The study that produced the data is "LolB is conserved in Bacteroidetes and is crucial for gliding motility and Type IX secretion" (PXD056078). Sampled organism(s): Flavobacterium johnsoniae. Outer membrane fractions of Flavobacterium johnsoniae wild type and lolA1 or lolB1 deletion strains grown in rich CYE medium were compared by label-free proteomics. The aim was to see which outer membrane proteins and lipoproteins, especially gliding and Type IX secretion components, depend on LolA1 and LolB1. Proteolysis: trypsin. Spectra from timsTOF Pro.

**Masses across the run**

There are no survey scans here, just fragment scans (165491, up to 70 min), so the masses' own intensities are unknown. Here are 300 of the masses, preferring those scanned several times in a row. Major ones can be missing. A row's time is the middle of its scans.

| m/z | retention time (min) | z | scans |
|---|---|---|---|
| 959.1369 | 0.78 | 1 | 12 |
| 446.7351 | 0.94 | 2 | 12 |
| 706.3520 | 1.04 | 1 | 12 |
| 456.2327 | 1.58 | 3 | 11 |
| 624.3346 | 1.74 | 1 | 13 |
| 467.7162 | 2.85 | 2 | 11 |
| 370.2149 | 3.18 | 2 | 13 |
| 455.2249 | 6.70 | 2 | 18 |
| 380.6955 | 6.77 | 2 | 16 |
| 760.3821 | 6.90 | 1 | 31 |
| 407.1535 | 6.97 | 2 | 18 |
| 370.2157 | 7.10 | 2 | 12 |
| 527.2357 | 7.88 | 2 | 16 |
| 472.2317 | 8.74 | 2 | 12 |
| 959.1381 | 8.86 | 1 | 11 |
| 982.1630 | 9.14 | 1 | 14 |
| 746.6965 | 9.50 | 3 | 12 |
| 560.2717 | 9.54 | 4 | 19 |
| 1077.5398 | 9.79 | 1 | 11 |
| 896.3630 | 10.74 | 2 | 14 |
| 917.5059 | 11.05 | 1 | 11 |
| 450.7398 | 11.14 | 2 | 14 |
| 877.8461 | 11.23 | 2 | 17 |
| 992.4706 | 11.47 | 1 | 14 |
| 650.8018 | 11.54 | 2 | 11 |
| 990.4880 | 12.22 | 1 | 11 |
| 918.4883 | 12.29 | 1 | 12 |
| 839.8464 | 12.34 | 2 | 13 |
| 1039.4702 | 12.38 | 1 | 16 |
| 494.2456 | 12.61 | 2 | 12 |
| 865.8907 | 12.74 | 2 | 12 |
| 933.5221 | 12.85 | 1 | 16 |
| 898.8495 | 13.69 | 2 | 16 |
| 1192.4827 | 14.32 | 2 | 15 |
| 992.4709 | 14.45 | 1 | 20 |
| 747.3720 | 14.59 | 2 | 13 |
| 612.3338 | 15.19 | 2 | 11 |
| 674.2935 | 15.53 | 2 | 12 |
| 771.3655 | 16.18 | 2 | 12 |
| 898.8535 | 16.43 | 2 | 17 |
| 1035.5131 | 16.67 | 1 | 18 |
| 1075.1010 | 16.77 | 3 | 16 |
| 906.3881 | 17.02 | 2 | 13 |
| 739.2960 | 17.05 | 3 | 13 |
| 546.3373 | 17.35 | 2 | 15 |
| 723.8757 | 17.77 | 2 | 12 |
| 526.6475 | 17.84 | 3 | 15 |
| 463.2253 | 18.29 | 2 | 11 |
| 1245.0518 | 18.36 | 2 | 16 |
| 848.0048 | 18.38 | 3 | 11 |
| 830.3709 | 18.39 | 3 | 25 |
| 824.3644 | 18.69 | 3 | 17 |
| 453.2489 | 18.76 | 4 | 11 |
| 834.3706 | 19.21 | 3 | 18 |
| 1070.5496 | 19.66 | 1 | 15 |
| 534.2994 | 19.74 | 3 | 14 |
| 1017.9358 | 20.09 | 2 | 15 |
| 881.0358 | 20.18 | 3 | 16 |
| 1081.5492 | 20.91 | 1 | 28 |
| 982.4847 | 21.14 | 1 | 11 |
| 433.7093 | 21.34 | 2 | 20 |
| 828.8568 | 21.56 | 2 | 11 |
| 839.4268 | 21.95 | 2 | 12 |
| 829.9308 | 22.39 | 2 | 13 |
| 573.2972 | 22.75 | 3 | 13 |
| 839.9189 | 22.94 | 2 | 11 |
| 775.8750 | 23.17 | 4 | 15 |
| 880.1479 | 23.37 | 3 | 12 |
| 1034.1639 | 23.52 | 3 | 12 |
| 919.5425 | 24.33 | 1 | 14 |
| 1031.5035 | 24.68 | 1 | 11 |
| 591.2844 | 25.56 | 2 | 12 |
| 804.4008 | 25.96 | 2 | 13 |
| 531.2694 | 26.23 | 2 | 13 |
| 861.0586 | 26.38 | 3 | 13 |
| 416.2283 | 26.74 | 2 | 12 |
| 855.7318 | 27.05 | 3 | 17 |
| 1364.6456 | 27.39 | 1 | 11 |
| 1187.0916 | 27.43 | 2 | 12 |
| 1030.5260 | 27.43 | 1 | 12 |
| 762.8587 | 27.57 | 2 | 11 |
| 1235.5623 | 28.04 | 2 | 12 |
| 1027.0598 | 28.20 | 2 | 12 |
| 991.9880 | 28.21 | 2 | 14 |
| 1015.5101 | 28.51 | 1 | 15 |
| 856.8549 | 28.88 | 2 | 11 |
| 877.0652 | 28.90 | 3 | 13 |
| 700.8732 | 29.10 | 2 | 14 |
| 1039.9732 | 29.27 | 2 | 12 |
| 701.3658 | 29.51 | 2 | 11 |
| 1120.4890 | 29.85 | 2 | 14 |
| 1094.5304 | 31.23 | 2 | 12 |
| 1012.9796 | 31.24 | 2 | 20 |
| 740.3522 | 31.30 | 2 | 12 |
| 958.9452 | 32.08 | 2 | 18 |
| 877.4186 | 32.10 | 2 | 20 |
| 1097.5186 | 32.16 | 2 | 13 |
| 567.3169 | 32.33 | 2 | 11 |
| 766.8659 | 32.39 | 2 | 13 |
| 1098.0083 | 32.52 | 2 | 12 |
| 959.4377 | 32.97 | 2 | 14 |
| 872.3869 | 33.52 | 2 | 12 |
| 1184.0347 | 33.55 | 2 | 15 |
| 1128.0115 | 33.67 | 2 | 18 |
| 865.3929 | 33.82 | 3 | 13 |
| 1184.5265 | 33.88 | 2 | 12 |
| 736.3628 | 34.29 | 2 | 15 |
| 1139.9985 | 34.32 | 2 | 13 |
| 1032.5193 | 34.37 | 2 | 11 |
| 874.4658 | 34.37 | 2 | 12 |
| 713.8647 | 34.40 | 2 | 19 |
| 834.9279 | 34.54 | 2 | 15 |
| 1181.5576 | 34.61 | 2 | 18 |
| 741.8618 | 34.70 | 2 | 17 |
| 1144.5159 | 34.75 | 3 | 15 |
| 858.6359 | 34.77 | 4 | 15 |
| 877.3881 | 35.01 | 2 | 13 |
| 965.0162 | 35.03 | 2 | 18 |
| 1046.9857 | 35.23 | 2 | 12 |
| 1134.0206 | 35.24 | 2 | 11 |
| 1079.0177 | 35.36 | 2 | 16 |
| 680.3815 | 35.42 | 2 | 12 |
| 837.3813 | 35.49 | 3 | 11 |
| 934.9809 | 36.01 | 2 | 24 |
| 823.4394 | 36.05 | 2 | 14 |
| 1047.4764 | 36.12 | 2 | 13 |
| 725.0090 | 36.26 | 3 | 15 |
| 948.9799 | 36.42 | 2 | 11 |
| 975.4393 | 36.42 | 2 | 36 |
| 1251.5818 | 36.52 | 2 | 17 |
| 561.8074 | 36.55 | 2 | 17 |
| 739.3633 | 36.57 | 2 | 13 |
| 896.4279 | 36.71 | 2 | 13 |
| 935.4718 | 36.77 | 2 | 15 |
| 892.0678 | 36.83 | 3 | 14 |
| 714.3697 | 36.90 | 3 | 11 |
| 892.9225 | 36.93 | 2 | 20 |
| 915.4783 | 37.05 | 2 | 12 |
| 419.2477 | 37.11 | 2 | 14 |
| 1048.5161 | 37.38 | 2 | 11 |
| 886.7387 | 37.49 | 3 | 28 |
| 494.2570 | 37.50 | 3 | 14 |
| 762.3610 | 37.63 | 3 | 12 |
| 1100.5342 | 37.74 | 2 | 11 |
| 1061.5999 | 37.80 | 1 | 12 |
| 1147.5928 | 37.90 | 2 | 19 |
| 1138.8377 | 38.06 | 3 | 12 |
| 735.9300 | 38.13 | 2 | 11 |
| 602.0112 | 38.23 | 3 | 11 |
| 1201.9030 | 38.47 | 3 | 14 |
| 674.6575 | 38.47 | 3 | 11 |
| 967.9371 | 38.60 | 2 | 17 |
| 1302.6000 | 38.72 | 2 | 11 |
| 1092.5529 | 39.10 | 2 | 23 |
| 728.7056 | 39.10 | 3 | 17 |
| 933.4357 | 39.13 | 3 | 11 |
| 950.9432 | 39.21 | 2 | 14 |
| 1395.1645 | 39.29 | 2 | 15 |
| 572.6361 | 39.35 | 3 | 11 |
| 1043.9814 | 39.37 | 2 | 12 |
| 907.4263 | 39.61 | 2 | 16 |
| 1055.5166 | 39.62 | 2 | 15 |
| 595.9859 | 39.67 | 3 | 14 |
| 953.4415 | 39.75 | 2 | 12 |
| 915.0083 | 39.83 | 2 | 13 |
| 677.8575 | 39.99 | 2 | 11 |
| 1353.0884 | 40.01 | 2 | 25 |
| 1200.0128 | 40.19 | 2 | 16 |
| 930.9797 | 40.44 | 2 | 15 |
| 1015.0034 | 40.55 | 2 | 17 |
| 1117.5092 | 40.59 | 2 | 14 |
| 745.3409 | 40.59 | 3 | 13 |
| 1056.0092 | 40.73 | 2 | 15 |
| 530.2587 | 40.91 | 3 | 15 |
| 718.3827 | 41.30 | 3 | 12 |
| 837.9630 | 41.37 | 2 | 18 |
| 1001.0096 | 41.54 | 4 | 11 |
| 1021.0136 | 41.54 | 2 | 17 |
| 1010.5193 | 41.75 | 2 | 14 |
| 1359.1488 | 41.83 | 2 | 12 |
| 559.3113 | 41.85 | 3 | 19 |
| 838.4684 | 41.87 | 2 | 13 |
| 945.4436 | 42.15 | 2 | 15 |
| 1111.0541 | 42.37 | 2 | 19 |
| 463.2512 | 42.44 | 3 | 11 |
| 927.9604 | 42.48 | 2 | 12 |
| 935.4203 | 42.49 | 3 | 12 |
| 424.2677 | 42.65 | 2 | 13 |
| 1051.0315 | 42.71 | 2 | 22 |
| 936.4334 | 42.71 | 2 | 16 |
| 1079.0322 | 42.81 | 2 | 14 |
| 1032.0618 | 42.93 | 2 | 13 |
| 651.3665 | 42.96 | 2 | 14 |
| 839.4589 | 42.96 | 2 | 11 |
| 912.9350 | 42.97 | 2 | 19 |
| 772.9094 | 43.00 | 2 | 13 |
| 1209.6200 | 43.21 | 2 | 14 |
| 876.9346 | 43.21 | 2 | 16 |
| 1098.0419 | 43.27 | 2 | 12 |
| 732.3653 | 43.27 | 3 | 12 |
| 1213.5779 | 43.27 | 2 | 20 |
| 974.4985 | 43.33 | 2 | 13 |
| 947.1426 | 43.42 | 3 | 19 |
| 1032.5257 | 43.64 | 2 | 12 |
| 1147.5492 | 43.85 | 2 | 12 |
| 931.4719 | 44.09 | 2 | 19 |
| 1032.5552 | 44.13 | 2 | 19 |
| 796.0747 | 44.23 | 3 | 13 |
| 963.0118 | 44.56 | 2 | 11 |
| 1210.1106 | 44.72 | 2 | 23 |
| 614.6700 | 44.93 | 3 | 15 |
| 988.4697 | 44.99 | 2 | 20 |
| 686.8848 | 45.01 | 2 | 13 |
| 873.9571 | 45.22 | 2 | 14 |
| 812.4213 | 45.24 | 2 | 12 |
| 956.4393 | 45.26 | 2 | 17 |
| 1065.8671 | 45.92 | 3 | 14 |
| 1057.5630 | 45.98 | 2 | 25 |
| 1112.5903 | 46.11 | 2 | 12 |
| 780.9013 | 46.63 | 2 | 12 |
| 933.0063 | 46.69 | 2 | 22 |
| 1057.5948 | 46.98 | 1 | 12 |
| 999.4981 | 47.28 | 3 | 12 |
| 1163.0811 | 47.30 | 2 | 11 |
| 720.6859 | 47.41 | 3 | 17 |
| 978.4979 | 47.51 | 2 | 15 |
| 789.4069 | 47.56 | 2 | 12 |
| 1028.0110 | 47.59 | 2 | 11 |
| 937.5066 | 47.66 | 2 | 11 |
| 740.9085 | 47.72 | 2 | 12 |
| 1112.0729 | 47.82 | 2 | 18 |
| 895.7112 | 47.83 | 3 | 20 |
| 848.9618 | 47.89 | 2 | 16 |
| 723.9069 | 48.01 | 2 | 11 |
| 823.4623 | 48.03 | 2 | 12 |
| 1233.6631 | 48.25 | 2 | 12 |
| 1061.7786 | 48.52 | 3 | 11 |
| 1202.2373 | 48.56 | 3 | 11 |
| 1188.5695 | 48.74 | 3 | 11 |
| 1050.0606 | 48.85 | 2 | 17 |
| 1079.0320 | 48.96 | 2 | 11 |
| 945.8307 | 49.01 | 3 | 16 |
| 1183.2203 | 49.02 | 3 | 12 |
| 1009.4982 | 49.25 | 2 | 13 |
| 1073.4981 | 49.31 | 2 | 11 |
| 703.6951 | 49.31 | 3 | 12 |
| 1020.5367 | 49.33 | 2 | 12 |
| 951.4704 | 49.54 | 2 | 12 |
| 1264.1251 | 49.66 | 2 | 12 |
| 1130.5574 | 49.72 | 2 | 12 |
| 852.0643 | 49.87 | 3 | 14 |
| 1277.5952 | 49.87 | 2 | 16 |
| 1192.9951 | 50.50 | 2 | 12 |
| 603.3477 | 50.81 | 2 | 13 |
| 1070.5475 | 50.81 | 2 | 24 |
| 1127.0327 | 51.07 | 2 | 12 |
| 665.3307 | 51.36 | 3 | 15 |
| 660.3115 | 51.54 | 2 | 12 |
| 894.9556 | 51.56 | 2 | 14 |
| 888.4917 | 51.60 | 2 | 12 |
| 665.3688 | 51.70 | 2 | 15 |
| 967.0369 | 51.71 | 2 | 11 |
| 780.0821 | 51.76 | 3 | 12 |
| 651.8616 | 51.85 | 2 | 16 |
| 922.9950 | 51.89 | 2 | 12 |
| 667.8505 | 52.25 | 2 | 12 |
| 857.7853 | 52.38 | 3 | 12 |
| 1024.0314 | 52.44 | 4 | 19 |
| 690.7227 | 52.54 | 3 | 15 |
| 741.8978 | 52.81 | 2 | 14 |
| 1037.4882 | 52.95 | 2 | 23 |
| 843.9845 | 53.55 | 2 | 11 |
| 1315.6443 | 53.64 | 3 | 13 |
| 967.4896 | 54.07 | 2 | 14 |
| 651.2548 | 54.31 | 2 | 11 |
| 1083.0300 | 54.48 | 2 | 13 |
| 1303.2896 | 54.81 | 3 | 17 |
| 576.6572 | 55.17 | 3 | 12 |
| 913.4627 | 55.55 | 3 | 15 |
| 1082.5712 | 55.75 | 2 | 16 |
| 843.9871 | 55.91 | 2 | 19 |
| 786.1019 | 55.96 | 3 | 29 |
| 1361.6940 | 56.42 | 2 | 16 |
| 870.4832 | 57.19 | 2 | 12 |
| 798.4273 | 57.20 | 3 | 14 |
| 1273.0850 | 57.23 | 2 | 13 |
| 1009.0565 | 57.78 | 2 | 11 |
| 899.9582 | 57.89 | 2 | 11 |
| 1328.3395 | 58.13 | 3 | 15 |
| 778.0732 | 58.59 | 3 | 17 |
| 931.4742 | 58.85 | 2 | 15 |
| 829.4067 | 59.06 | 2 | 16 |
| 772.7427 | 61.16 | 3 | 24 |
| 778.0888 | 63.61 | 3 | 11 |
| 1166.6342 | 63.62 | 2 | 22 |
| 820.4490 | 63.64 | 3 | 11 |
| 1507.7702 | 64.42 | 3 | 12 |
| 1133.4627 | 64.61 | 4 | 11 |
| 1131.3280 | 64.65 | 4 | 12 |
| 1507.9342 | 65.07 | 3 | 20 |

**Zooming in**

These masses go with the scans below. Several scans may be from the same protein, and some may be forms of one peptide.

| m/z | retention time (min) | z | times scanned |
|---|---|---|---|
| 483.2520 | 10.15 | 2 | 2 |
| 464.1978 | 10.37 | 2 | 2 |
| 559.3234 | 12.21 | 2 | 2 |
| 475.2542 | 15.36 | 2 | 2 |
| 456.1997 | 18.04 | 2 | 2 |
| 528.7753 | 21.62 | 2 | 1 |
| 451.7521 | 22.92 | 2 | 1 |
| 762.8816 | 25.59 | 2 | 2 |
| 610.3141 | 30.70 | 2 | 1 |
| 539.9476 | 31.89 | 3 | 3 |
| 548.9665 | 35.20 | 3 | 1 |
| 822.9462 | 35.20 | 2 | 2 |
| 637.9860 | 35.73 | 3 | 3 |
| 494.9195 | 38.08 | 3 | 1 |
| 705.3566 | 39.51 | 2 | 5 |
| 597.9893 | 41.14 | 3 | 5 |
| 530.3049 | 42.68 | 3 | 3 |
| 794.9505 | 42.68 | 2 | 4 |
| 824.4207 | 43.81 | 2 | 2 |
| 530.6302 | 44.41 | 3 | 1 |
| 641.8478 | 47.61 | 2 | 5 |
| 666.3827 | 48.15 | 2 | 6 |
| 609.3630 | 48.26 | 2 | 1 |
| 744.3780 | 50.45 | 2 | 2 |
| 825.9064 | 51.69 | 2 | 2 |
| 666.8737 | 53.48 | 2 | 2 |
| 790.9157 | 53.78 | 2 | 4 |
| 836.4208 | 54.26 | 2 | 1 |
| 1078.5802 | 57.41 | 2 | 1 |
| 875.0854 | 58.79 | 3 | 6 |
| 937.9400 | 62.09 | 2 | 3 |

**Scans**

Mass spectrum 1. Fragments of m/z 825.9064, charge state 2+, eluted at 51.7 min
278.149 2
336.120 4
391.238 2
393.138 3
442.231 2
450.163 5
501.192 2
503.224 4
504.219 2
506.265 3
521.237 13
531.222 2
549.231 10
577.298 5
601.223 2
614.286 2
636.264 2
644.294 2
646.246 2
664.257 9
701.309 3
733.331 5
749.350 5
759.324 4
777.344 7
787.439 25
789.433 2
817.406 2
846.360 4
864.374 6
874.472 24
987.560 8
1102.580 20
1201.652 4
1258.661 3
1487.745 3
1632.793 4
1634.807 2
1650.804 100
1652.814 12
Interpretation: YGDGGVDLSPIADLMK [99%]
Protein: NH(3)-dependent NAD(+) synthetase (SAMN05444388_101113, A0A1M5FUR6)
Peak identities:
y3: 391.238
y4: 506.265
y5: 577.298
y7: 787.439
y8: 874.472
y9: 987.560
y10: 1102.580
y11: 1201.652
y12: 1258.661
y15: 1487.745
b3: 336.120
b4: 393.138
b5: 450.163
b6: 549.231
b7: 664.257
b8: 777.344
b9: 864.374
b6-H2O: 531.222
b7-H2O: 646.246
b8-H2O: 759.324
b9-H2O: 846.360
a6: 521.237
a7: 636.264
a8: 749.350
prec: 1650.804

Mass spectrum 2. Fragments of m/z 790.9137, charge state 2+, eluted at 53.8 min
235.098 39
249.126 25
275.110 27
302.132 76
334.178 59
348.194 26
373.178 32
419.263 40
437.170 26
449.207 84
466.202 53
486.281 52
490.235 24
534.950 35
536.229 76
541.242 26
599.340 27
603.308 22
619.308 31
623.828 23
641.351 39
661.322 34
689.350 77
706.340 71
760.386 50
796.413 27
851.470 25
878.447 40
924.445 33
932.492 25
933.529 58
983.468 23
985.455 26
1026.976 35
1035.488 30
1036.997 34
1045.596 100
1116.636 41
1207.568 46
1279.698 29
Interpretation: SDVYALGEFLEIPK [90%]
Protein: NH(3)-dependent NAD(+) synthetase (SAMN05444388_101113, A0A1M5FUR6)
Peak identities:
y8: 932.492
y9: 1045.596
y10: 1116.636
y11: 1279.698
b3: 302.132
b5: 536.229
b7: 706.340
internal VYA: 334.178
internal YAL: 348.194

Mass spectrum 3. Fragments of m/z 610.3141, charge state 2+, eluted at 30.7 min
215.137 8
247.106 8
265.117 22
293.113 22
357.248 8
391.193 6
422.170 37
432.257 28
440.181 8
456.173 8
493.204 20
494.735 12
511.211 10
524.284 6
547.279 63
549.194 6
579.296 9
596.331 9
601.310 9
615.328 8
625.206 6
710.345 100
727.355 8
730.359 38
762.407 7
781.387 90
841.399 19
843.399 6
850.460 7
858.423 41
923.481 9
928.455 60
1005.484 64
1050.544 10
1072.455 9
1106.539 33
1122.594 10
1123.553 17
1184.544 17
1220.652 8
Interpretation: LTFQDEEPIK [99%]
Protein: DNA-binding response regulator, OmpR family, contains REC and winged-helix (WHTH) domain (SAMN05444388_104116, A0A1M5MBT7)
Peak identities:
y3: 357.248
y5: 615.328
y6: 730.359
y7: 858.423
y8: 1005.484
y9: 1106.539
b2: 215.137
y7-NH3: 841.399
y8-NH3 2+: 494.735
prec-H2O 2+: 601.310

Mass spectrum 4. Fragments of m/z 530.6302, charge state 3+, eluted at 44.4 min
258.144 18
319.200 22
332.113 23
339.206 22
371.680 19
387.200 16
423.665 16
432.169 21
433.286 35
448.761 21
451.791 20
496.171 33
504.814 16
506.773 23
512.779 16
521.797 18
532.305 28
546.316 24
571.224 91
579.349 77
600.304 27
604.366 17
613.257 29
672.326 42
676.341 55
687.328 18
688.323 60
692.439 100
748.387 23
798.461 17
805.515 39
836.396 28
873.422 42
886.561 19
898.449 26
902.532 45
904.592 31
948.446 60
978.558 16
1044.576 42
Interpretation: EKN[Deamidated]SEVPIIFLTAK [80%]
Protein: DNA-binding response regulator, OmpR family, contains REC and winged-helix (WHTH) domain (SAMN05444388_104116, A0A1M5MBT7), if the peptide is right
Peak identities:
y3: 319.200
y5: 579.349
y6: 692.439
y7: 805.515
y8 2+: 451.791
b2: 258.144
b6: 688.323
b8: 898.449

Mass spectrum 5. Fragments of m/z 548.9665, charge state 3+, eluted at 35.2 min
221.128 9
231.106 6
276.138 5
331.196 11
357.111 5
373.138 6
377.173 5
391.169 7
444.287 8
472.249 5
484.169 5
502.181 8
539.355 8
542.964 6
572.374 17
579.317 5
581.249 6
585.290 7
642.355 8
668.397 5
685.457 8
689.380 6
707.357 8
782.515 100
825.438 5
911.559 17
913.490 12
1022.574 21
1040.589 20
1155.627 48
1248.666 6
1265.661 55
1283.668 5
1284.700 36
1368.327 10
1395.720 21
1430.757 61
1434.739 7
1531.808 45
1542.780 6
Against scan 3, this peptide measures about 425.26 Da heavier. Shifted by that mass: that scan's y3 to 782.515 (y7 here), y5 to 1040.589 (y9 here), y6 to 1155.627 (y10 here), y7 to 1283.668 (y11 here), y8 to 1430.757 (y12 here).
Interpretation: LTFQDEEPIKLSPK [99%]
Protein: DNA-binding response regulator, OmpR family, contains REC and winged-helix (WHTH) domain (SAMN05444388_104116, A0A1M5MBT7)
Peak identities:
y3: 331.196
y4: 444.287
y5: 572.374
y6: 685.457
y7: 782.515
y8: 911.559
y9: 1040.589
y10: 1155.627
y11: 1283.668
y11 2+: 642.355
y12: 1430.757
y13: 1531.808
y9-H2O: 1022.574
y11-H2O: 1265.661
y12-NH3 2+: 707.357
b4-H2O: 472.249
prec-H2O 3+: 542.964
internal QDE: 373.138
internal QDEE: 502.181
internal PIKLS: 539.355

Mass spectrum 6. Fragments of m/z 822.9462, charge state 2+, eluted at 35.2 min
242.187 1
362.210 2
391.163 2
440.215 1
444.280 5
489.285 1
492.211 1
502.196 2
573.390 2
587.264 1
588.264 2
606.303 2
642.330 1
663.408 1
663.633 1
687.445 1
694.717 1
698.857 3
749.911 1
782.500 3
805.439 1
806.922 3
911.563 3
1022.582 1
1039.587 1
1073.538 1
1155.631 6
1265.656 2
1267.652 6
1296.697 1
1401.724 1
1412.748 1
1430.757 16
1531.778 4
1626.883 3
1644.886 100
The same neutral mass as scan 5, at another charge and at about the same time. The peaks in common include that scan's y4, y7, y8, y10, y12 and y13.
Interpretation: LTFQDEEPIKLSPK [99%]
Protein: DNA-binding response regulator, OmpR family, contains REC and winged-helix (WHTH) domain (SAMN05444388_104116, A0A1M5MBT7)
Peak identities:
y4: 444.280
y7: 782.500
y8: 911.563
y10: 1155.631
y12: 1430.757
y13: 1531.778
b3: 362.210
b12: 1401.724
y9-H2O: 1022.582
y11-H2O: 1265.656
y12-H2O: 1412.748
b5-NH3: 588.264
b11-H2O: 1296.697
prec: 1644.886
internal FQD: 391.163
internal TFQD: 492.211

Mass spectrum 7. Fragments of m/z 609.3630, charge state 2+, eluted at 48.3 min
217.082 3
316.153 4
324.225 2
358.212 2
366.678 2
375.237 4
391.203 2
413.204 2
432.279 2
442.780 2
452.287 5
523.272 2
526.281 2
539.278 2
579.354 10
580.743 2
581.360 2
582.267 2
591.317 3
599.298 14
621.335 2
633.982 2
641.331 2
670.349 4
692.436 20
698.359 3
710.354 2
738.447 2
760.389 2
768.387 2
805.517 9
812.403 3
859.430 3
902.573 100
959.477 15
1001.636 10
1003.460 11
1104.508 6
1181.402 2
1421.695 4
Interpretation: SEVPIIFLTAK [99%]
Protein: DNA-binding response regulator, OmpR family, contains REC and winged-helix (WHTH) domain (SAMN05444388_104116, A0A1M5MBT7)
Peak identities:
y4: 432.279
y5: 579.354
y6: 692.436
y7: 805.517
y8: 902.573
y9: 1001.636
b2: 217.082
b3: 316.153
b4: 413.204
b5: 526.281
y8-H2O 2+: 442.780

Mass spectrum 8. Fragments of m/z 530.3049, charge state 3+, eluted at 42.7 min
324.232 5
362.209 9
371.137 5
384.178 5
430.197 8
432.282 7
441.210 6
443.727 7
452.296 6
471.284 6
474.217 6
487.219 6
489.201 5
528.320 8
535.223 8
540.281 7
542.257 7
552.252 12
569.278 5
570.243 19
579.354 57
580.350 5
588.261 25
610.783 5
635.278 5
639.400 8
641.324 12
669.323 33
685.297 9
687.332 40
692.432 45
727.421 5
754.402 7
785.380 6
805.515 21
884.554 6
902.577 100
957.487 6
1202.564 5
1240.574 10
Against scan 7, the neutral mass is about 371.18 Da heavier. The peaks in common include scan 7's y4, y5, y6, y7 and y8. Moved by the same mass: that scan's b2 to 588.261 (b5 here), b3 to 687.332 (b6 here).
Interpretation: EKNSEVPIIFLTAK [90%]
Protein: DNA-binding response regulator, OmpR family, contains REC and winged-helix (WHTH) domain (SAMN05444388_104116, A0A1M5MBT7)
Peak identities:
y4: 432.282
y5: 579.354
y6: 692.432
y7: 805.515
y8: 902.577
b5: 588.261
b6: 687.332
y8-H2O: 884.554
b4-H2O: 441.210
b5-H2O: 570.243
b6-H2O: 669.323
b7-NH3 2+: 384.178
internal FLT: 362.209
internal NSEV: 430.197

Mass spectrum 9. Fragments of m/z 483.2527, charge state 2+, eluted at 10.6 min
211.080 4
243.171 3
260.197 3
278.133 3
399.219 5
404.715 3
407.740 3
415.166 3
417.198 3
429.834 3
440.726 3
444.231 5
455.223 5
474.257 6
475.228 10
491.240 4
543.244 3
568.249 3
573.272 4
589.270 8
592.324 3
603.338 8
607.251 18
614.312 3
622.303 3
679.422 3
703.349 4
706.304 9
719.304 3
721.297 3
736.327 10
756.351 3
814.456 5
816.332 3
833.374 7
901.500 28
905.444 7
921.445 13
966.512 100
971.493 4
Interpretation: SM[Oxidation]KEDVLK [70%]; or QSFDEVIK [20%]
More than one peptide fits the precursor and some of the fragments.
Protein: DNA-binding response regulator, OmpR family, contains REC and winged-helix (WHTH) domain (SAMN05444388_104116, A0A1M5MBT7), if the peptide is right
Peak identities for the leading candidate:
y2: 260.197
y5: 603.338
b5: 607.251
b6: 706.304
y2-NH3: 243.171
b5-CH4SO: 543.244

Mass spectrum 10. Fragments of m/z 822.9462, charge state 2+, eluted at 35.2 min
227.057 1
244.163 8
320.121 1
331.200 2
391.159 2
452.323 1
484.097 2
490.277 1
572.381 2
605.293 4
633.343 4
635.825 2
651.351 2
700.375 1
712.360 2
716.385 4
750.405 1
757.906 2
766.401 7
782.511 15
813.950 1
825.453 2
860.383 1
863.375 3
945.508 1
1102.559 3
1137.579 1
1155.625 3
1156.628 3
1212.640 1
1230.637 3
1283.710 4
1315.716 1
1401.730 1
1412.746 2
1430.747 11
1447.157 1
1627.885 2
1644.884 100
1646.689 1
Same precursor as scan 6 and at about the same time. Shared peaks include that scan's b12, y7, y10 and y12.
Interpretation: LTFQDEEPIKLSPK [99%]
Protein: DNA-binding response regulator, OmpR family, contains REC and winged-helix (WHTH) domain (SAMN05444388_104116, A0A1M5MBT7)
Peak identities:
y2: 244.163
y3: 331.200
y5: 572.381
y7: 782.511
y10: 1155.625
y12: 1430.747
y13 2+: 766.401
b5: 605.293
b7: 863.375
b12: 1401.730
y11-H2O 2+: 633.343
y12-H2O: 1412.746
prec-H2O 2+: 813.950
prec: 1644.884
internal FQD: 391.159
internal PIKL: 452.323
y10 M+1: 1156.628

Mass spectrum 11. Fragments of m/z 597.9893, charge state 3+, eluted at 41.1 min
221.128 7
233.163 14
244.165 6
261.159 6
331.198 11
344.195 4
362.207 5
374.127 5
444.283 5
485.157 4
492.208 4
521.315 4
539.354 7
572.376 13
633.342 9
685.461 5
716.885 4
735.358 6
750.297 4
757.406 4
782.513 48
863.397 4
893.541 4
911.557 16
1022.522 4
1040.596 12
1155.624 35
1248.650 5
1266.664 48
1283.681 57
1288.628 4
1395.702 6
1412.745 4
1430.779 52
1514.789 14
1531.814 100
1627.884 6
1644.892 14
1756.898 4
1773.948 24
Relative to scan 6, the neutral mass is about 147.07 Da heavier. Shared peaks include scan 6's y4, y7, y8 and y10.
Interpretation: FLTFQDEEPIKLSPK [98%]
Protein: DNA-binding response regulator, OmpR family, contains REC and winged-helix (WHTH) domain (SAMN05444388_104116, A0A1M5MBT7)
Peak identities:
y2: 244.165
y3: 331.198
y4: 444.283
y5: 572.376
y6: 685.461
y7: 782.513
y8: 911.557
y9: 1040.596
y10: 1155.624
y11: 1283.681
y13: 1531.814
y14: 1644.892
b2: 261.159
b3: 362.207
y8-H2O: 893.541
y11-NH3: 1266.664
y11-H2O 2+: 633.342
y12-H2O: 1412.745
y13-NH3: 1514.789
y13-H2O 2+: 757.406
b3-H2O: 344.195
b7-H2O: 863.397
a2: 233.163
internal TFQD: 492.208
internal PIKLS: 539.354

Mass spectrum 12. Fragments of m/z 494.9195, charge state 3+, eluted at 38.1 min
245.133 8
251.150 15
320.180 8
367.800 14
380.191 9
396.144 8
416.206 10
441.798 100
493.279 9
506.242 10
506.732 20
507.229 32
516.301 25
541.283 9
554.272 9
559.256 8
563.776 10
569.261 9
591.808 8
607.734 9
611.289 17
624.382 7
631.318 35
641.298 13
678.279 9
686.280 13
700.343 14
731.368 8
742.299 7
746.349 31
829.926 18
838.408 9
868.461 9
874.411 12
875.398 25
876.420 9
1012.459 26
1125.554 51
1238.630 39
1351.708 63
Interpretation: MLILHEN[Deamidated]DLMPR [99%]
Protein: DNA-binding response regulator, OmpR family, contains REC and winged-helix (WHTH) domain (SAMN05444388_104116, A0A1M5MBT7)
Peak identities:
y4: 516.301
y5: 631.318
y6: 746.349
y7: 875.398
y8: 1012.459
y8 2+: 506.732
y9: 1125.554
y10: 1238.630
y11: 1351.708
b2: 245.133
y9-H2O 2+: 554.272
internal LH: 251.150
internal ILHE: 493.279

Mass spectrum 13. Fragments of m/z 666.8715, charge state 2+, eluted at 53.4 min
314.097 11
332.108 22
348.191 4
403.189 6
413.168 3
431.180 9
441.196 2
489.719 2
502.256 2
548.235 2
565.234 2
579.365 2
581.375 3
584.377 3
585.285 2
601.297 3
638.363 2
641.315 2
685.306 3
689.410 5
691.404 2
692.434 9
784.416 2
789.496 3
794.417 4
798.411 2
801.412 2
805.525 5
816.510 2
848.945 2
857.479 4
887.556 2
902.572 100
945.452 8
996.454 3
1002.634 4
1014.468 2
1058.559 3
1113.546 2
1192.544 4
Relative to scan 7, the neutral mass is about 115.02 Da heavier. Shared peaks include that scan's y6, y7 and y8. Moved by the same mass: scan 7's b2 to 332.108 (b3 here), b3 to 431.180 (b4 here).
Interpretation: N[Deamidated]SEVPIIFLTAK [75%]
Protein: DNA-binding response regulator, OmpR family, contains REC and winged-helix (WHTH) domain (SAMN05444388_104116, A0A1M5MBT7), if the peptide is right
Peak identities:
y6: 692.434
y7: 805.525
y8: 902.572
b3: 332.108
b4: 431.180
b6: 641.315
b3-H2O: 314.097
b4-H2O: 413.168
internal PIIFL: 584.377

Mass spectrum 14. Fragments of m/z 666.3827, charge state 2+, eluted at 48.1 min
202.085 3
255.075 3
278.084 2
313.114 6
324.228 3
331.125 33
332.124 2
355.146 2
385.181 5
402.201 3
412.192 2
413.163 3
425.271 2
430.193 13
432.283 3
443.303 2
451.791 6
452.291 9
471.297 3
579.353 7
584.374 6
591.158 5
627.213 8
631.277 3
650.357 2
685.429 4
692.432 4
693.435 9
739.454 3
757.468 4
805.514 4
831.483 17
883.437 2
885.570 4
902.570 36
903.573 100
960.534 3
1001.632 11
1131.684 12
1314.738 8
Relative to scan 7, the neutral mass is about 114.04 Da heavier. Recurring here: scan 7's y4, y5, y6, y7, y8 and y9. Shifted by that mass: that scan's b2 to 331.125 (b3 here), b3 to 430.193 (b4 here).
Interpretation: NSEVPIIFLTAK [99%]
Protein: DNA-binding response regulator, OmpR family, contains REC and winged-helix (WHTH) domain (SAMN05444388_104116, A0A1M5MBT7)
Peak identities:
y4: 432.283
y5: 579.353
y6: 692.432
y7: 805.514
y8: 902.570
y8 2+: 451.791
y9: 1001.632
b2: 202.085
b3: 331.125
b4: 430.193
b3-H2O: 313.114
b4-NH3: 413.163
a4: 402.201
internal PII: 324.228
internal PIIF: 471.297
internal PIIFLT: 685.429

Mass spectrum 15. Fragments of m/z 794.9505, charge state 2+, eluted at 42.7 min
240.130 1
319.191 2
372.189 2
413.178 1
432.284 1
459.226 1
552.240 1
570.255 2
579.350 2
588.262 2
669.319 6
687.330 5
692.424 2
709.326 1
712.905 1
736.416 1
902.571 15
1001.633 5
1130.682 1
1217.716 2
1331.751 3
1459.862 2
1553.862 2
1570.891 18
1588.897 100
The same neutral mass as scan 8, in a different charge state and at about the same time. Shared peaks include scan 8's b5, b6, y4, y5, y6 and y8.
Interpretation: EKNSEVPIIFLTAK [99%]
Protein: DNA-binding response regulator, OmpR family, contains REC and winged-helix (WHTH) domain (SAMN05444388_104116, A0A1M5MBT7)
Peak identities:
y4: 432.284
y5: 579.350
y6: 692.424
y8: 902.571
y9: 1001.633
y10: 1130.682
y11: 1217.716
y12: 1331.751
y13: 1459.862
b3: 372.189
b4: 459.226
b5: 588.262
b6: 687.330
b2-H2O: 240.130
b5-H2O: 570.255
b6-H2O: 669.319
b13-H2O 2+: 712.905
prec: 1588.897

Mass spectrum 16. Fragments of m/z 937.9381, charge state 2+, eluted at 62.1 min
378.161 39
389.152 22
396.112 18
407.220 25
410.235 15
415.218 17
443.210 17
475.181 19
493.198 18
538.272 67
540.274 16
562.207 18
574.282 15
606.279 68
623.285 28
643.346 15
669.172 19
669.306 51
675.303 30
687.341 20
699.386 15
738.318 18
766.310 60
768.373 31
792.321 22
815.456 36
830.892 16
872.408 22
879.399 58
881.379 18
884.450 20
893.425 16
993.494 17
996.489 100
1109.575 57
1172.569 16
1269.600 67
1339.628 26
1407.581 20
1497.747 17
Interpretation: DVYDLC[Carbamidomethyl]ILDVMMPYK [99%]
Protein: DNA-binding response regulator, OmpR family, contains REC and winged-helix (WHTH) domain (SAMN05444388_104116, A0A1M5MBT7)
Peak identities:
y4: 538.272
y5: 669.306
y6: 768.373
y8: 996.489
y9: 1109.575
y10: 1269.600
y13 2+: 830.892
b3: 378.161
b4: 493.198
b5: 606.279
b6: 766.310
b7: 879.399
b4-H2O: 475.181
a6: 738.318
internal DLC[Carbamidomethyl]: 389.152

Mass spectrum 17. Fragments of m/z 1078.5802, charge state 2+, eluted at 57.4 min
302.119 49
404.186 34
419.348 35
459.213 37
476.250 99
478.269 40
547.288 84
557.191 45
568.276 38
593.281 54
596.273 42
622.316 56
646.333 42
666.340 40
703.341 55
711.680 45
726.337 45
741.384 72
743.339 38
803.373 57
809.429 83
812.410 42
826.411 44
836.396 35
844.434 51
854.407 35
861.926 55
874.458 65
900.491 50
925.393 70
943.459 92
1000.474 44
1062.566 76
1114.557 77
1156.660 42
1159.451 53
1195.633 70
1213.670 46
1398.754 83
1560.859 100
Interpretation: MTSLYYLAGINGLLVAGTGNK [90%]
Protein: NH(3)-dependent NAD(+) synthetase (SAMN05444388_101113, A0A1M5FUR6)
Peak identities:
y5: 476.250
y6: 547.288
y12: 1156.660
y13: 1213.670
y16: 1560.859
b5: 596.273
b8: 943.459
b9: 1000.474
y5-NH3: 459.213
b3-H2O: 302.119
b7-H2O: 854.407
a5: 568.276

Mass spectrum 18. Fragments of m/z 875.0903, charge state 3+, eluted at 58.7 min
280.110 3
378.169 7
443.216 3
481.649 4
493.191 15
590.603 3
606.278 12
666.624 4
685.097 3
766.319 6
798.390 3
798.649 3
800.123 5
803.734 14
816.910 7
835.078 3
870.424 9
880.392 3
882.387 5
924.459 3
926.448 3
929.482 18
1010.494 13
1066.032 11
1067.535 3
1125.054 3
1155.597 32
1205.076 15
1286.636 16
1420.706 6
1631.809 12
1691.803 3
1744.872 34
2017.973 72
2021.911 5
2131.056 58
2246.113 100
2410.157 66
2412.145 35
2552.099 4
Relative to scan 16, this peptide measures about 748.39 Da heavier. Recurring here: scan 16's b3, b4, b5 and b6. Shifted by that mass, divided by the ion's charge: scan 16's y4 to 1286.636 (y11 here), y8 to 1744.872 (y15 here), y10 to 2017.973 (y17 here), y13 2+ to 1205.076 (y20 2+ here).
Interpretation: DVYDLC[Carbamidomethyl]ILDVMMPYKDGYTLAK [90%]
Protein: DNA-binding response regulator, OmpR family, contains REC and winged-helix (WHTH) domain (SAMN05444388_104116, A0A1M5MBT7)
Peak identities:
y10: 1155.597
y11: 1286.636
y14: 1631.809
y15: 1744.872
y16 2+: 929.482
y17: 2017.973
y18: 2131.056
y18 2+: 1066.032
y19: 2246.113
y20 2+: 1205.076
b3: 378.169
b4: 493.191
b5: 606.278
b6: 766.319

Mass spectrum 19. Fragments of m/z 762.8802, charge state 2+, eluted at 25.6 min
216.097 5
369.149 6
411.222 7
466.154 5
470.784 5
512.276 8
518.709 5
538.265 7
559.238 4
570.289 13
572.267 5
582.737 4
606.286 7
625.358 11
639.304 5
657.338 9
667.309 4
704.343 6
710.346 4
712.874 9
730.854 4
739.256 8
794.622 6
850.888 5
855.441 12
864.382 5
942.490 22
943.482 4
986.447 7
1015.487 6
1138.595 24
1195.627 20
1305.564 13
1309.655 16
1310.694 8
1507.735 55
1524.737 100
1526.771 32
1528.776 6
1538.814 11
Interpretation: TNNGPVSTELTYTK [99%]
Protein: Uncharacterized protein (Fjoh_2059, A5FI83)
Peak identities:
y3: 411.222
y4: 512.276
y5: 625.358
y7: 855.441
y8: 942.490
y10: 1138.595
y11: 1195.627
y12: 1309.655
b2: 216.097
b4-H2O: 369.149

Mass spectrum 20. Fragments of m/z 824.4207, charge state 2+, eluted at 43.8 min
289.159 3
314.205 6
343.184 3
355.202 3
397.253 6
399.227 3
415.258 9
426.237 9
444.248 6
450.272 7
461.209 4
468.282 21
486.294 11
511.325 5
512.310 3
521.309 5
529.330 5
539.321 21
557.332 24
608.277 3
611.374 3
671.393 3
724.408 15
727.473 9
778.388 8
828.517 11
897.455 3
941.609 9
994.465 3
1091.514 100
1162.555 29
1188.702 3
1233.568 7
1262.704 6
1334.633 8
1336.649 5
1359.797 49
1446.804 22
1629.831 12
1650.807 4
Interpretation: SILTAAPTDGLFGDNR [99%]
Protein: NH(3)-dependent NAD(+) synthetase (SAMN05444388_101113, A0A1M5FUR6)
Peak identities:
y2: 289.159
y4: 461.209
y5: 608.277
y7: 778.388
y9: 994.465
y10: 1091.514
y11: 1162.555
y12: 1233.568
y13: 1334.633
b3: 314.205
b4: 415.258
b5: 486.294
b6: 557.332
b5-H2O: 468.282
b6-H2O: 539.321
Probable co-eluting peptide: SISPGTYITPTVLVAK (2+), giving y7 727.473, y8 828.517, y9 941.609, y13 1359.797

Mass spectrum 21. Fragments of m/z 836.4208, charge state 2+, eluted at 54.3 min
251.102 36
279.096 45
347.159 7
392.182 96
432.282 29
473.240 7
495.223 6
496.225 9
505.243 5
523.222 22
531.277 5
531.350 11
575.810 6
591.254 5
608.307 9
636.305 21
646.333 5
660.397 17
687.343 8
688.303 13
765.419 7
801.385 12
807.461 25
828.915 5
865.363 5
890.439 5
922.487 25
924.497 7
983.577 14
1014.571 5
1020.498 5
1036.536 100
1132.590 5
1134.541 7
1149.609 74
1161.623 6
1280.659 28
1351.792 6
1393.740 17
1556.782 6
Interpretation: DYLMLNDFEVTLAK [99%]
Protein: DNA-binding response regulator, OmpR family, contains REC and winged-helix (WHTH) domain (SAMN05444388_104116, A0A1M5MBT7)
Peak identities:
y4: 432.282
y5: 531.350
y6: 660.397
y7: 807.461
y8: 922.487
y9: 1036.536
y10: 1149.609
y11: 1280.659
y12: 1393.740
b2: 279.096
b3: 392.182
b4: 523.222
b5: 636.305
y10-NH3: 1132.590
a2: 251.102
a5: 608.307

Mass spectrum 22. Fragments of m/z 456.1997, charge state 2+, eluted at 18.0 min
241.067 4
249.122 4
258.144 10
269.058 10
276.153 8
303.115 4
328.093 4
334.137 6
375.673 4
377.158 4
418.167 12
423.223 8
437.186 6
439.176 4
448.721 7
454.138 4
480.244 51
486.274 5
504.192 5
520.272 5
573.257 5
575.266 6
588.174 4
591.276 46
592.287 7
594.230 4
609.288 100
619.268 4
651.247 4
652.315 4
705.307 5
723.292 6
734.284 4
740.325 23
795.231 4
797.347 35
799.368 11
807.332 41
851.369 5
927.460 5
Interpretation: NGMEGFEK [99%]
Protein: DNA-binding response regulator, OmpR family, contains REC and winged-helix (WHTH) domain (SAMN05444388_104116, A0A1M5MBT7)
Peak identities:
y2: 276.153
y3: 423.223
y4: 480.244
y5: 609.288
y6: 740.325
y7: 797.347
b3: 303.115
y2-H2O: 258.144
y5-H2O: 591.276
y6-NH3: 723.292
internal EGF: 334.137

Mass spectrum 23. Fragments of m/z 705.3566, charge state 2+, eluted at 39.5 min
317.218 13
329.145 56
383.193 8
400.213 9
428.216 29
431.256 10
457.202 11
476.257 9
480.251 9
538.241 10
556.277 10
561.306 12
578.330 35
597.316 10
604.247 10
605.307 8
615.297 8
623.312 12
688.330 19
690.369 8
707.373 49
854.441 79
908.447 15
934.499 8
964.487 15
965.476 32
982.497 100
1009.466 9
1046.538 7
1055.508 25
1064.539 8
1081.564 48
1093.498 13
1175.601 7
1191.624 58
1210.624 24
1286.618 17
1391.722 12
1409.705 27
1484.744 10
Interpretation: AEQVQFEFNIGK [99%]
Protein: DNA-binding response regulator, OmpR family, contains REC and winged-helix (WHTH) domain (SAMN05444388_104116, A0A1M5MBT7)
Peak identities:
y3: 317.218
y4: 431.256
y5: 578.330
y6: 707.373
y7: 854.441
y8: 982.497
y9: 1081.564
y10 2+: 605.307
b3: 329.145
b4: 428.216
b5: 556.277
b9: 1093.498
y5-NH3: 561.306
y8-H2O: 964.487
y8-NH3: 965.476
y9-NH3: 1064.539
y10-H2O: 1191.624
prec: 1409.705

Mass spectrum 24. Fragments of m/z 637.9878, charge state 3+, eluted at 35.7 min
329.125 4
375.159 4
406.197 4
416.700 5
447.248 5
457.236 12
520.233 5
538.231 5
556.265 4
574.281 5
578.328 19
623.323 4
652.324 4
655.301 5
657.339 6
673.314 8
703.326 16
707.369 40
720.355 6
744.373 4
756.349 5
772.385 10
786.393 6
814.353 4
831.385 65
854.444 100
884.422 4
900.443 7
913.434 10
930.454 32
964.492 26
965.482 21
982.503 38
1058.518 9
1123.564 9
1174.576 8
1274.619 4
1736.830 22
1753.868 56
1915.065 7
Relative to scan 23, the neutral mass is about 502.24 Da heavier. The peaks in common include that scan's y5, y6, y7 and y8. Moved by the same mass: scan 23's b3 to 831.385 (b8 here), b4 to 930.454 (b9 here), b5 to 1058.518 (b10 here).
Interpretation: SADTKAEQVQFEFNIGK [99%]
Protein: DNA-binding response regulator, OmpR family, contains REC and winged-helix (WHTH) domain (SAMN05444388_104116, A0A1M5MBT7)
Peak identities:
y5: 578.328
y6: 707.369
y7: 854.444
y8: 982.503
y15: 1753.868
b6: 574.281
b7: 703.326
b8: 831.385
b9: 930.454
b10: 1058.518
y8-H2O: 964.492
y8-NH3: 965.482
y15-NH3: 1736.830
b6-H2O: 556.265
b8-NH3: 814.353
b9-NH3: 913.434
internal FEFN: 538.231

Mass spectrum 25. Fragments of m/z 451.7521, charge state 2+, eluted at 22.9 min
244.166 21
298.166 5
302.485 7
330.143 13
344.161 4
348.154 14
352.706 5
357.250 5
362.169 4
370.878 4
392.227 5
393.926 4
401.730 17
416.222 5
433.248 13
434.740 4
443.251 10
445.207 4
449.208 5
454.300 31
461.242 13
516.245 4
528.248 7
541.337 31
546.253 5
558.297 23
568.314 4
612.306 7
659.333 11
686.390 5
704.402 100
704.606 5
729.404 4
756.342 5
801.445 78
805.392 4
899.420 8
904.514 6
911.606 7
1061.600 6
Interpretation: TPYSPLPK [99%]
Protein: Uncharacterized protein (Fjoh_2059, A5FI83)
Peak identities:
y2: 244.166
y3: 357.250
y4: 454.300
y5: 541.337
y6: 704.402
y6 2+: 352.706
y7: 801.445
b3: 362.169
b4: 449.208
b5: 546.253
b6: 659.333
y6-H2O: 686.390
y7-H2O 2+: 392.227
b3-H2O: 344.161
b5-H2O: 528.248
internal PYS-H2O: 330.143
internal PYS: 348.154
internal PYSP: 445.207
internal YSPL: 461.242
internal PYSPL: 558.297

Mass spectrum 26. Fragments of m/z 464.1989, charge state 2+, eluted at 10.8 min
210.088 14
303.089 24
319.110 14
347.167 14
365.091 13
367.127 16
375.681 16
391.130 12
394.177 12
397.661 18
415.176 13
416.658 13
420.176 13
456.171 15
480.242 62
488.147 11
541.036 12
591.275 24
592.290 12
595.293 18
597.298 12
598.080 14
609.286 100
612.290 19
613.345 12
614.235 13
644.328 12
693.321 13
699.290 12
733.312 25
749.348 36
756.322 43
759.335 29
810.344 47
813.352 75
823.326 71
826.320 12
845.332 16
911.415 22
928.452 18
Against scan 22, the neutral mass is about 16.00 Da heavier. The peaks in common include that scan's y4 and y5. Shifted by that mass: scan 22's b3 to 319.110, y6 to 756.322, y7 to 813.352.
Interpretation: NGM[Oxidation]EGFEK [99%]
Protein: DNA-binding response regulator, OmpR family, contains REC and winged-helix (WHTH) domain (SAMN05444388_104116, A0A1M5MBT7)
Peak identities:
y4: 480.242
y5: 609.286
y6: 756.322
y7: 813.352
b3: 319.110
y5-H2O: 591.275
y7-CH4SO: 749.348
b5-NH3: 488.147
internal GM[Oxidation]EG: 391.130

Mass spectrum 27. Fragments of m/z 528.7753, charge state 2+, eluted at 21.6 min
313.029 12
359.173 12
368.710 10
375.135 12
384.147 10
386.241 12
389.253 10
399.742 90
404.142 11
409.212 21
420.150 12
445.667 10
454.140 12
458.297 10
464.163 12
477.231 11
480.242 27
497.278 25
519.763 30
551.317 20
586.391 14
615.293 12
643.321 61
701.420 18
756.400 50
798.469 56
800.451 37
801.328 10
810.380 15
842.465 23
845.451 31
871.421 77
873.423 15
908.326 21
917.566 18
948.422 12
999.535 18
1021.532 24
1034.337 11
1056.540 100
Interpretation: GKDLYAFDK [98%]
Protein: Uncharacterized protein (Fjoh_2059, A5FI83)
Peak identities:
y3: 409.212
y4: 480.242
y5: 643.321
y6: 756.400
y7: 871.421
y8: 999.535
prec-H2O 2+: 519.763
prec: 1056.540

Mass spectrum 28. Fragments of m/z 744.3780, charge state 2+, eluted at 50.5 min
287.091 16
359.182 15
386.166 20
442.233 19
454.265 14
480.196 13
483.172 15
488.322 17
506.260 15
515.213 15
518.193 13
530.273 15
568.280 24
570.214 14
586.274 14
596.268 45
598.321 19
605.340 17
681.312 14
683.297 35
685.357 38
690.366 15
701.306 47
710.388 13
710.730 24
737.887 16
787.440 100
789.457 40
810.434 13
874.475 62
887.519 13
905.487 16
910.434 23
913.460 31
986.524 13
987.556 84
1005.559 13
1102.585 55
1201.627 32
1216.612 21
Against scan 1, the neutral mass is about 163.06 Da lighter. Recurring here: scan 1's y4, y7, y8, y9, y10 and y11. Moved by the same mass: that scan's b6 to 386.166 (b5 here), b9 to 701.306 (b8 here).
Interpretation: GDGGVDLSPIADLMK [90%]
Protein: NH(3)-dependent NAD(+) synthetase (SAMN05444388_101113, A0A1M5FUR6)
Peak identities:
y4: 506.260
y7: 787.440
y8: 874.475
y9: 987.556
y10: 1102.585
y11: 1201.627
b5: 386.166
b8: 701.306
b7-H2O: 596.268
b8-H2O: 683.297

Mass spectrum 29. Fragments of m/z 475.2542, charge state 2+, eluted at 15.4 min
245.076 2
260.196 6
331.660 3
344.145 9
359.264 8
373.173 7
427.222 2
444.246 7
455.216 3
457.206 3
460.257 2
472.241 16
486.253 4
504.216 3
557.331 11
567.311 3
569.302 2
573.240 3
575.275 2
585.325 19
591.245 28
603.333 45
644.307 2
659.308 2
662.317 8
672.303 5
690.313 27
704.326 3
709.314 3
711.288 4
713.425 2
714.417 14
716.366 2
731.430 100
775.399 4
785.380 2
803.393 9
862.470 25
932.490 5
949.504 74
Interpretation: SMKEDVLK [99%]
Protein: DNA-binding response regulator, OmpR family, contains REC and winged-helix (WHTH) domain (SAMN05444388_104116, A0A1M5MBT7)
Peak identities:
y2: 260.196
y3: 359.264
y5: 603.333
y6: 731.430
y7: 862.470
b5: 591.245
b6: 690.313
b7: 803.393
y5-H2O: 585.325
y6-H2O: 713.425
b5-H2O: 573.240
b6-H2O: 672.303
b7-H2O: 785.380
a6: 662.317
a7: 775.399
prec: 949.504
internal ED: 245.076
internal EDV: 344.145
internal KED: 373.173
internal KEDV: 472.241

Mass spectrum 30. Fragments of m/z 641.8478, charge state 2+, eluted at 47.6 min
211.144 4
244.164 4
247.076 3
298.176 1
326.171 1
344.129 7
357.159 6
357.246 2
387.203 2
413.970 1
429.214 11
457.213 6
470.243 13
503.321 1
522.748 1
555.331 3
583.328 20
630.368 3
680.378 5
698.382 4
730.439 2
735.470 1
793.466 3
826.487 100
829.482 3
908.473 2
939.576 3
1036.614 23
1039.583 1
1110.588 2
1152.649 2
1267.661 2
Interpretation: MDPIPVC[Carbamidomethyl]LIPK [99%]
Protein: NH(3)-dependent NAD(+) synthetase (SAMN05444388_101113, A0A1M5FUR6)
Peak identities:
y2: 244.164
y3: 357.246
y5: 630.368
y7: 826.487
y8: 939.576
y9: 1036.614
b2: 247.076
b3: 344.129
b4: 457.213
internal PI: 211.144
internal DPI: 326.171
internal PVC[Carbamidomethyl]: 357.159
internal IPVC[Carbamidomethyl]: 470.243
internal PVC[Carbamidomethyl]LI: 583.328
internal PIPVC[Carbamidomethyl]L: 680.378

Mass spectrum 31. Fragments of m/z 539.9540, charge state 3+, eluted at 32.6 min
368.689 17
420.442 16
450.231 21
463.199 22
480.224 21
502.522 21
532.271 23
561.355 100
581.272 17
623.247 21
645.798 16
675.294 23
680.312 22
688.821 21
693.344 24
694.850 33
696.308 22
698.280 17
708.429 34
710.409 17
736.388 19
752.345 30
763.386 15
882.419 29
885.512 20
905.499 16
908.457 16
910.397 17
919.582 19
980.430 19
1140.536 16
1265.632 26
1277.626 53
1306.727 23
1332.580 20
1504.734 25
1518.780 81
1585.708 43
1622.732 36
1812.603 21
Interpretation: VLQHSDTEFSLITK [90%]
Protein: Uncharacterized protein (Fjoh_2059, A5FI83)
Peak identities:
y5: 561.355
y6: 708.429
y11: 1277.626
y13: 1518.780
b13 2+: 736.388
y12-NH3 2+: 694.850
b7-H2O: 763.386

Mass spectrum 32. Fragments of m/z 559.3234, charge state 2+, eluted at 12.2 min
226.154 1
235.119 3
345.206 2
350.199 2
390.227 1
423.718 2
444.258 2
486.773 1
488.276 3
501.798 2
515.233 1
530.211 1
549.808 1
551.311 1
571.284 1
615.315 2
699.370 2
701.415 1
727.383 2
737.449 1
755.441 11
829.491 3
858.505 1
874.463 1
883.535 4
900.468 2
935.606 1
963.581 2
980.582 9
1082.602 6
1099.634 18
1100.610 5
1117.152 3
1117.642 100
Interpretation: HPKPGININK [85%]
Protein: Uncharacterized protein (Fjoh_2059, A5FI83)
Peak identities:
y7: 755.441
y8: 883.535
y9: 980.582
b2: 235.119
b3-H2O: 345.206
b7-NH3: 727.383
prec: 1117.642

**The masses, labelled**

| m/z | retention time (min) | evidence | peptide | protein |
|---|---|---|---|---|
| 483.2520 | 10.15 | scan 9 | SM[Oxidation]KEDVLK (uncertain) | DNA-binding response regulator, OmpR family, contains REC and winged-helix (WHTH) domain (A0A1M5MBT7), if the peptide is right |
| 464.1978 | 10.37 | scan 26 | NGM[Oxidation]EGFEK | DNA-binding response regulator, OmpR family, contains REC and winged-helix (WHTH) domain (A0A1M5MBT7) |
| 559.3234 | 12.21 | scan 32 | HPKPGININK | Uncharacterized protein (A5FI83) |
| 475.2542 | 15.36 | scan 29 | SMKEDVLK | DNA-binding response regulator, OmpR family, contains REC and winged-helix (WHTH) domain (A0A1M5MBT7) |
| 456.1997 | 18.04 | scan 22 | NGMEGFEK | DNA-binding response regulator, OmpR family, contains REC and winged-helix (WHTH) domain (A0A1M5MBT7) |
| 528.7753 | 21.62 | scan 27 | GKDLYAFDK | Uncharacterized protein (A5FI83) |
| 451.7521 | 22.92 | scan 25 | TPYSPLPK | Uncharacterized protein (A5FI83) |
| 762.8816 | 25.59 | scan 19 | TNNGPVSTELTYTK | Uncharacterized protein (A5FI83) |
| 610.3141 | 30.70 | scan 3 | LTFQDEEPIK | DNA-binding response regulator, OmpR family, contains REC and winged-helix (WHTH) domain (A0A1M5MBT7) |
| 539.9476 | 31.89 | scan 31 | VLQHSDTEFSLITK | Uncharacterized protein (A5FI83) |
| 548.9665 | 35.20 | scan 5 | LTFQDEEPIKLSPK | DNA-binding response regulator, OmpR family, contains REC and winged-helix (WHTH) domain (A0A1M5MBT7) |
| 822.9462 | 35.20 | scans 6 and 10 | LTFQDEEPIKLSPK | DNA-binding response regulator, OmpR family, contains REC and winged-helix (WHTH) domain (A0A1M5MBT7) |
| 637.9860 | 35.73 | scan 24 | SADTKAEQVQFEFNIGK | DNA-binding response regulator, OmpR family, contains REC and winged-helix (WHTH) domain (A0A1M5MBT7) |
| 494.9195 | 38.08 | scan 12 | MLILHEN[Deamidated]DLMPR | DNA-binding response regulator, OmpR family, contains REC and winged-helix (WHTH) domain (A0A1M5MBT7) |
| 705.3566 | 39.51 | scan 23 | AEQVQFEFNIGK | DNA-binding response regulator, OmpR family, contains REC and winged-helix (WHTH) domain (A0A1M5MBT7) |
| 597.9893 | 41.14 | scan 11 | FLTFQDEEPIKLSPK | DNA-binding response regulator, OmpR family, contains REC and winged-helix (WHTH) domain (A0A1M5MBT7) |
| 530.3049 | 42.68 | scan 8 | EKNSEVPIIFLTAK | DNA-binding response regulator, OmpR family, contains REC and winged-helix (WHTH) domain (A0A1M5MBT7) |
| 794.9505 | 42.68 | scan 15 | EKNSEVPIIFLTAK | DNA-binding response regulator, OmpR family, contains REC and winged-helix (WHTH) domain (A0A1M5MBT7) |
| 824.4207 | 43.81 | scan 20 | SILTAAPTDGLFGDNR | NH(3)-dependent NAD(+) synthetase (A0A1M5FUR6) |
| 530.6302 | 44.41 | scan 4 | EKN[Deamidated]SEVPIIFLTAK (uncertain) | DNA-binding response regulator, OmpR family, contains REC and winged-helix (WHTH) domain (A0A1M5MBT7), if the peptide is right |
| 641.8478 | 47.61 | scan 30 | MDPIPVC[Carbamidomethyl]LIPK | NH(3)-dependent NAD(+) synthetase (A0A1M5FUR6) |
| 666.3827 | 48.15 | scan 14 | NSEVPIIFLTAK | DNA-binding response regulator, OmpR family, contains REC and winged-helix (WHTH) domain (A0A1M5MBT7) |
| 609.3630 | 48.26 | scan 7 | SEVPIIFLTAK | DNA-binding response regulator, OmpR family, contains REC and winged-helix (WHTH) domain (A0A1M5MBT7) |
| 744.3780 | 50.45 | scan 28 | GDGGVDLSPIADLMK | NH(3)-dependent NAD(+) synthetase (A0A1M5FUR6) |
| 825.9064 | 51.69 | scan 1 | YGDGGVDLSPIADLMK | NH(3)-dependent NAD(+) synthetase (A0A1M5FUR6) |
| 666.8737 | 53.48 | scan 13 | N[Deamidated]SEVPIIFLTAK (uncertain) | DNA-binding response regulator, OmpR family, contains REC and winged-helix (WHTH) domain (A0A1M5MBT7), if the peptide is right |
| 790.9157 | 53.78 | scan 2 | SDVYALGEFLEIPK | NH(3)-dependent NAD(+) synthetase (A0A1M5FUR6) |
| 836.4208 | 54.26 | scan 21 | DYLMLNDFEVTLAK | DNA-binding response regulator, OmpR family, contains REC and winged-helix (WHTH) domain (A0A1M5MBT7) |
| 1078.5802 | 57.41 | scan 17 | MTSLYYLAGINGLLVAGTGNK | NH(3)-dependent NAD(+) synthetase (A0A1M5FUR6) |
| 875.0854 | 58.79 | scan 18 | DVYDLC[Carbamidomethyl]ILDVMMPYKDGYTLAK | DNA-binding response regulator, OmpR family, contains REC and winged-helix (WHTH) domain (A0A1M5MBT7) |
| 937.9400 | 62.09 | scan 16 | DVYDLC[Carbamidomethyl]ILDVMMPYK | DNA-binding response regulator, OmpR family, contains REC and winged-helix (WHTH) domain (A0A1M5MBT7) |

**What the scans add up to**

- Scans 1, 2, 17, 20, 28 and 30: 6 peptides of NH(3)-dependent NAD(+) synthetase (SAMN05444388_101113, A0A1M5FUR6). These scans cover residues 127-147, 159-204 and 255-265 of its 268 residues.
- Scans 3, 5, 6, 7, 8, 10, 11, 12, 14, 15, 16, 18, 21, 22, 23, 24, 26 and 29: 14 peptides of DNA-binding response regulator, OmpR family, contains REC and winged-helix (WHTH) domain (SAMN05444388_104116, A0A1M5MBT7). These scans cover residues 23-44, 48-69, 73-94, 125-141, 150-164 and 171-182 of its 238 residues. Scans 4, 9 and 13 may belong here too.
- Scans 19, 25, 27, 31 and 32: 5 peptides of Uncharacterized protein (Fjoh_2059, A5FI83). These scans cover residues 847-856, 1117-1124, 1454-1467, 1574-1582 and 1737-1750 of its 2481 residues.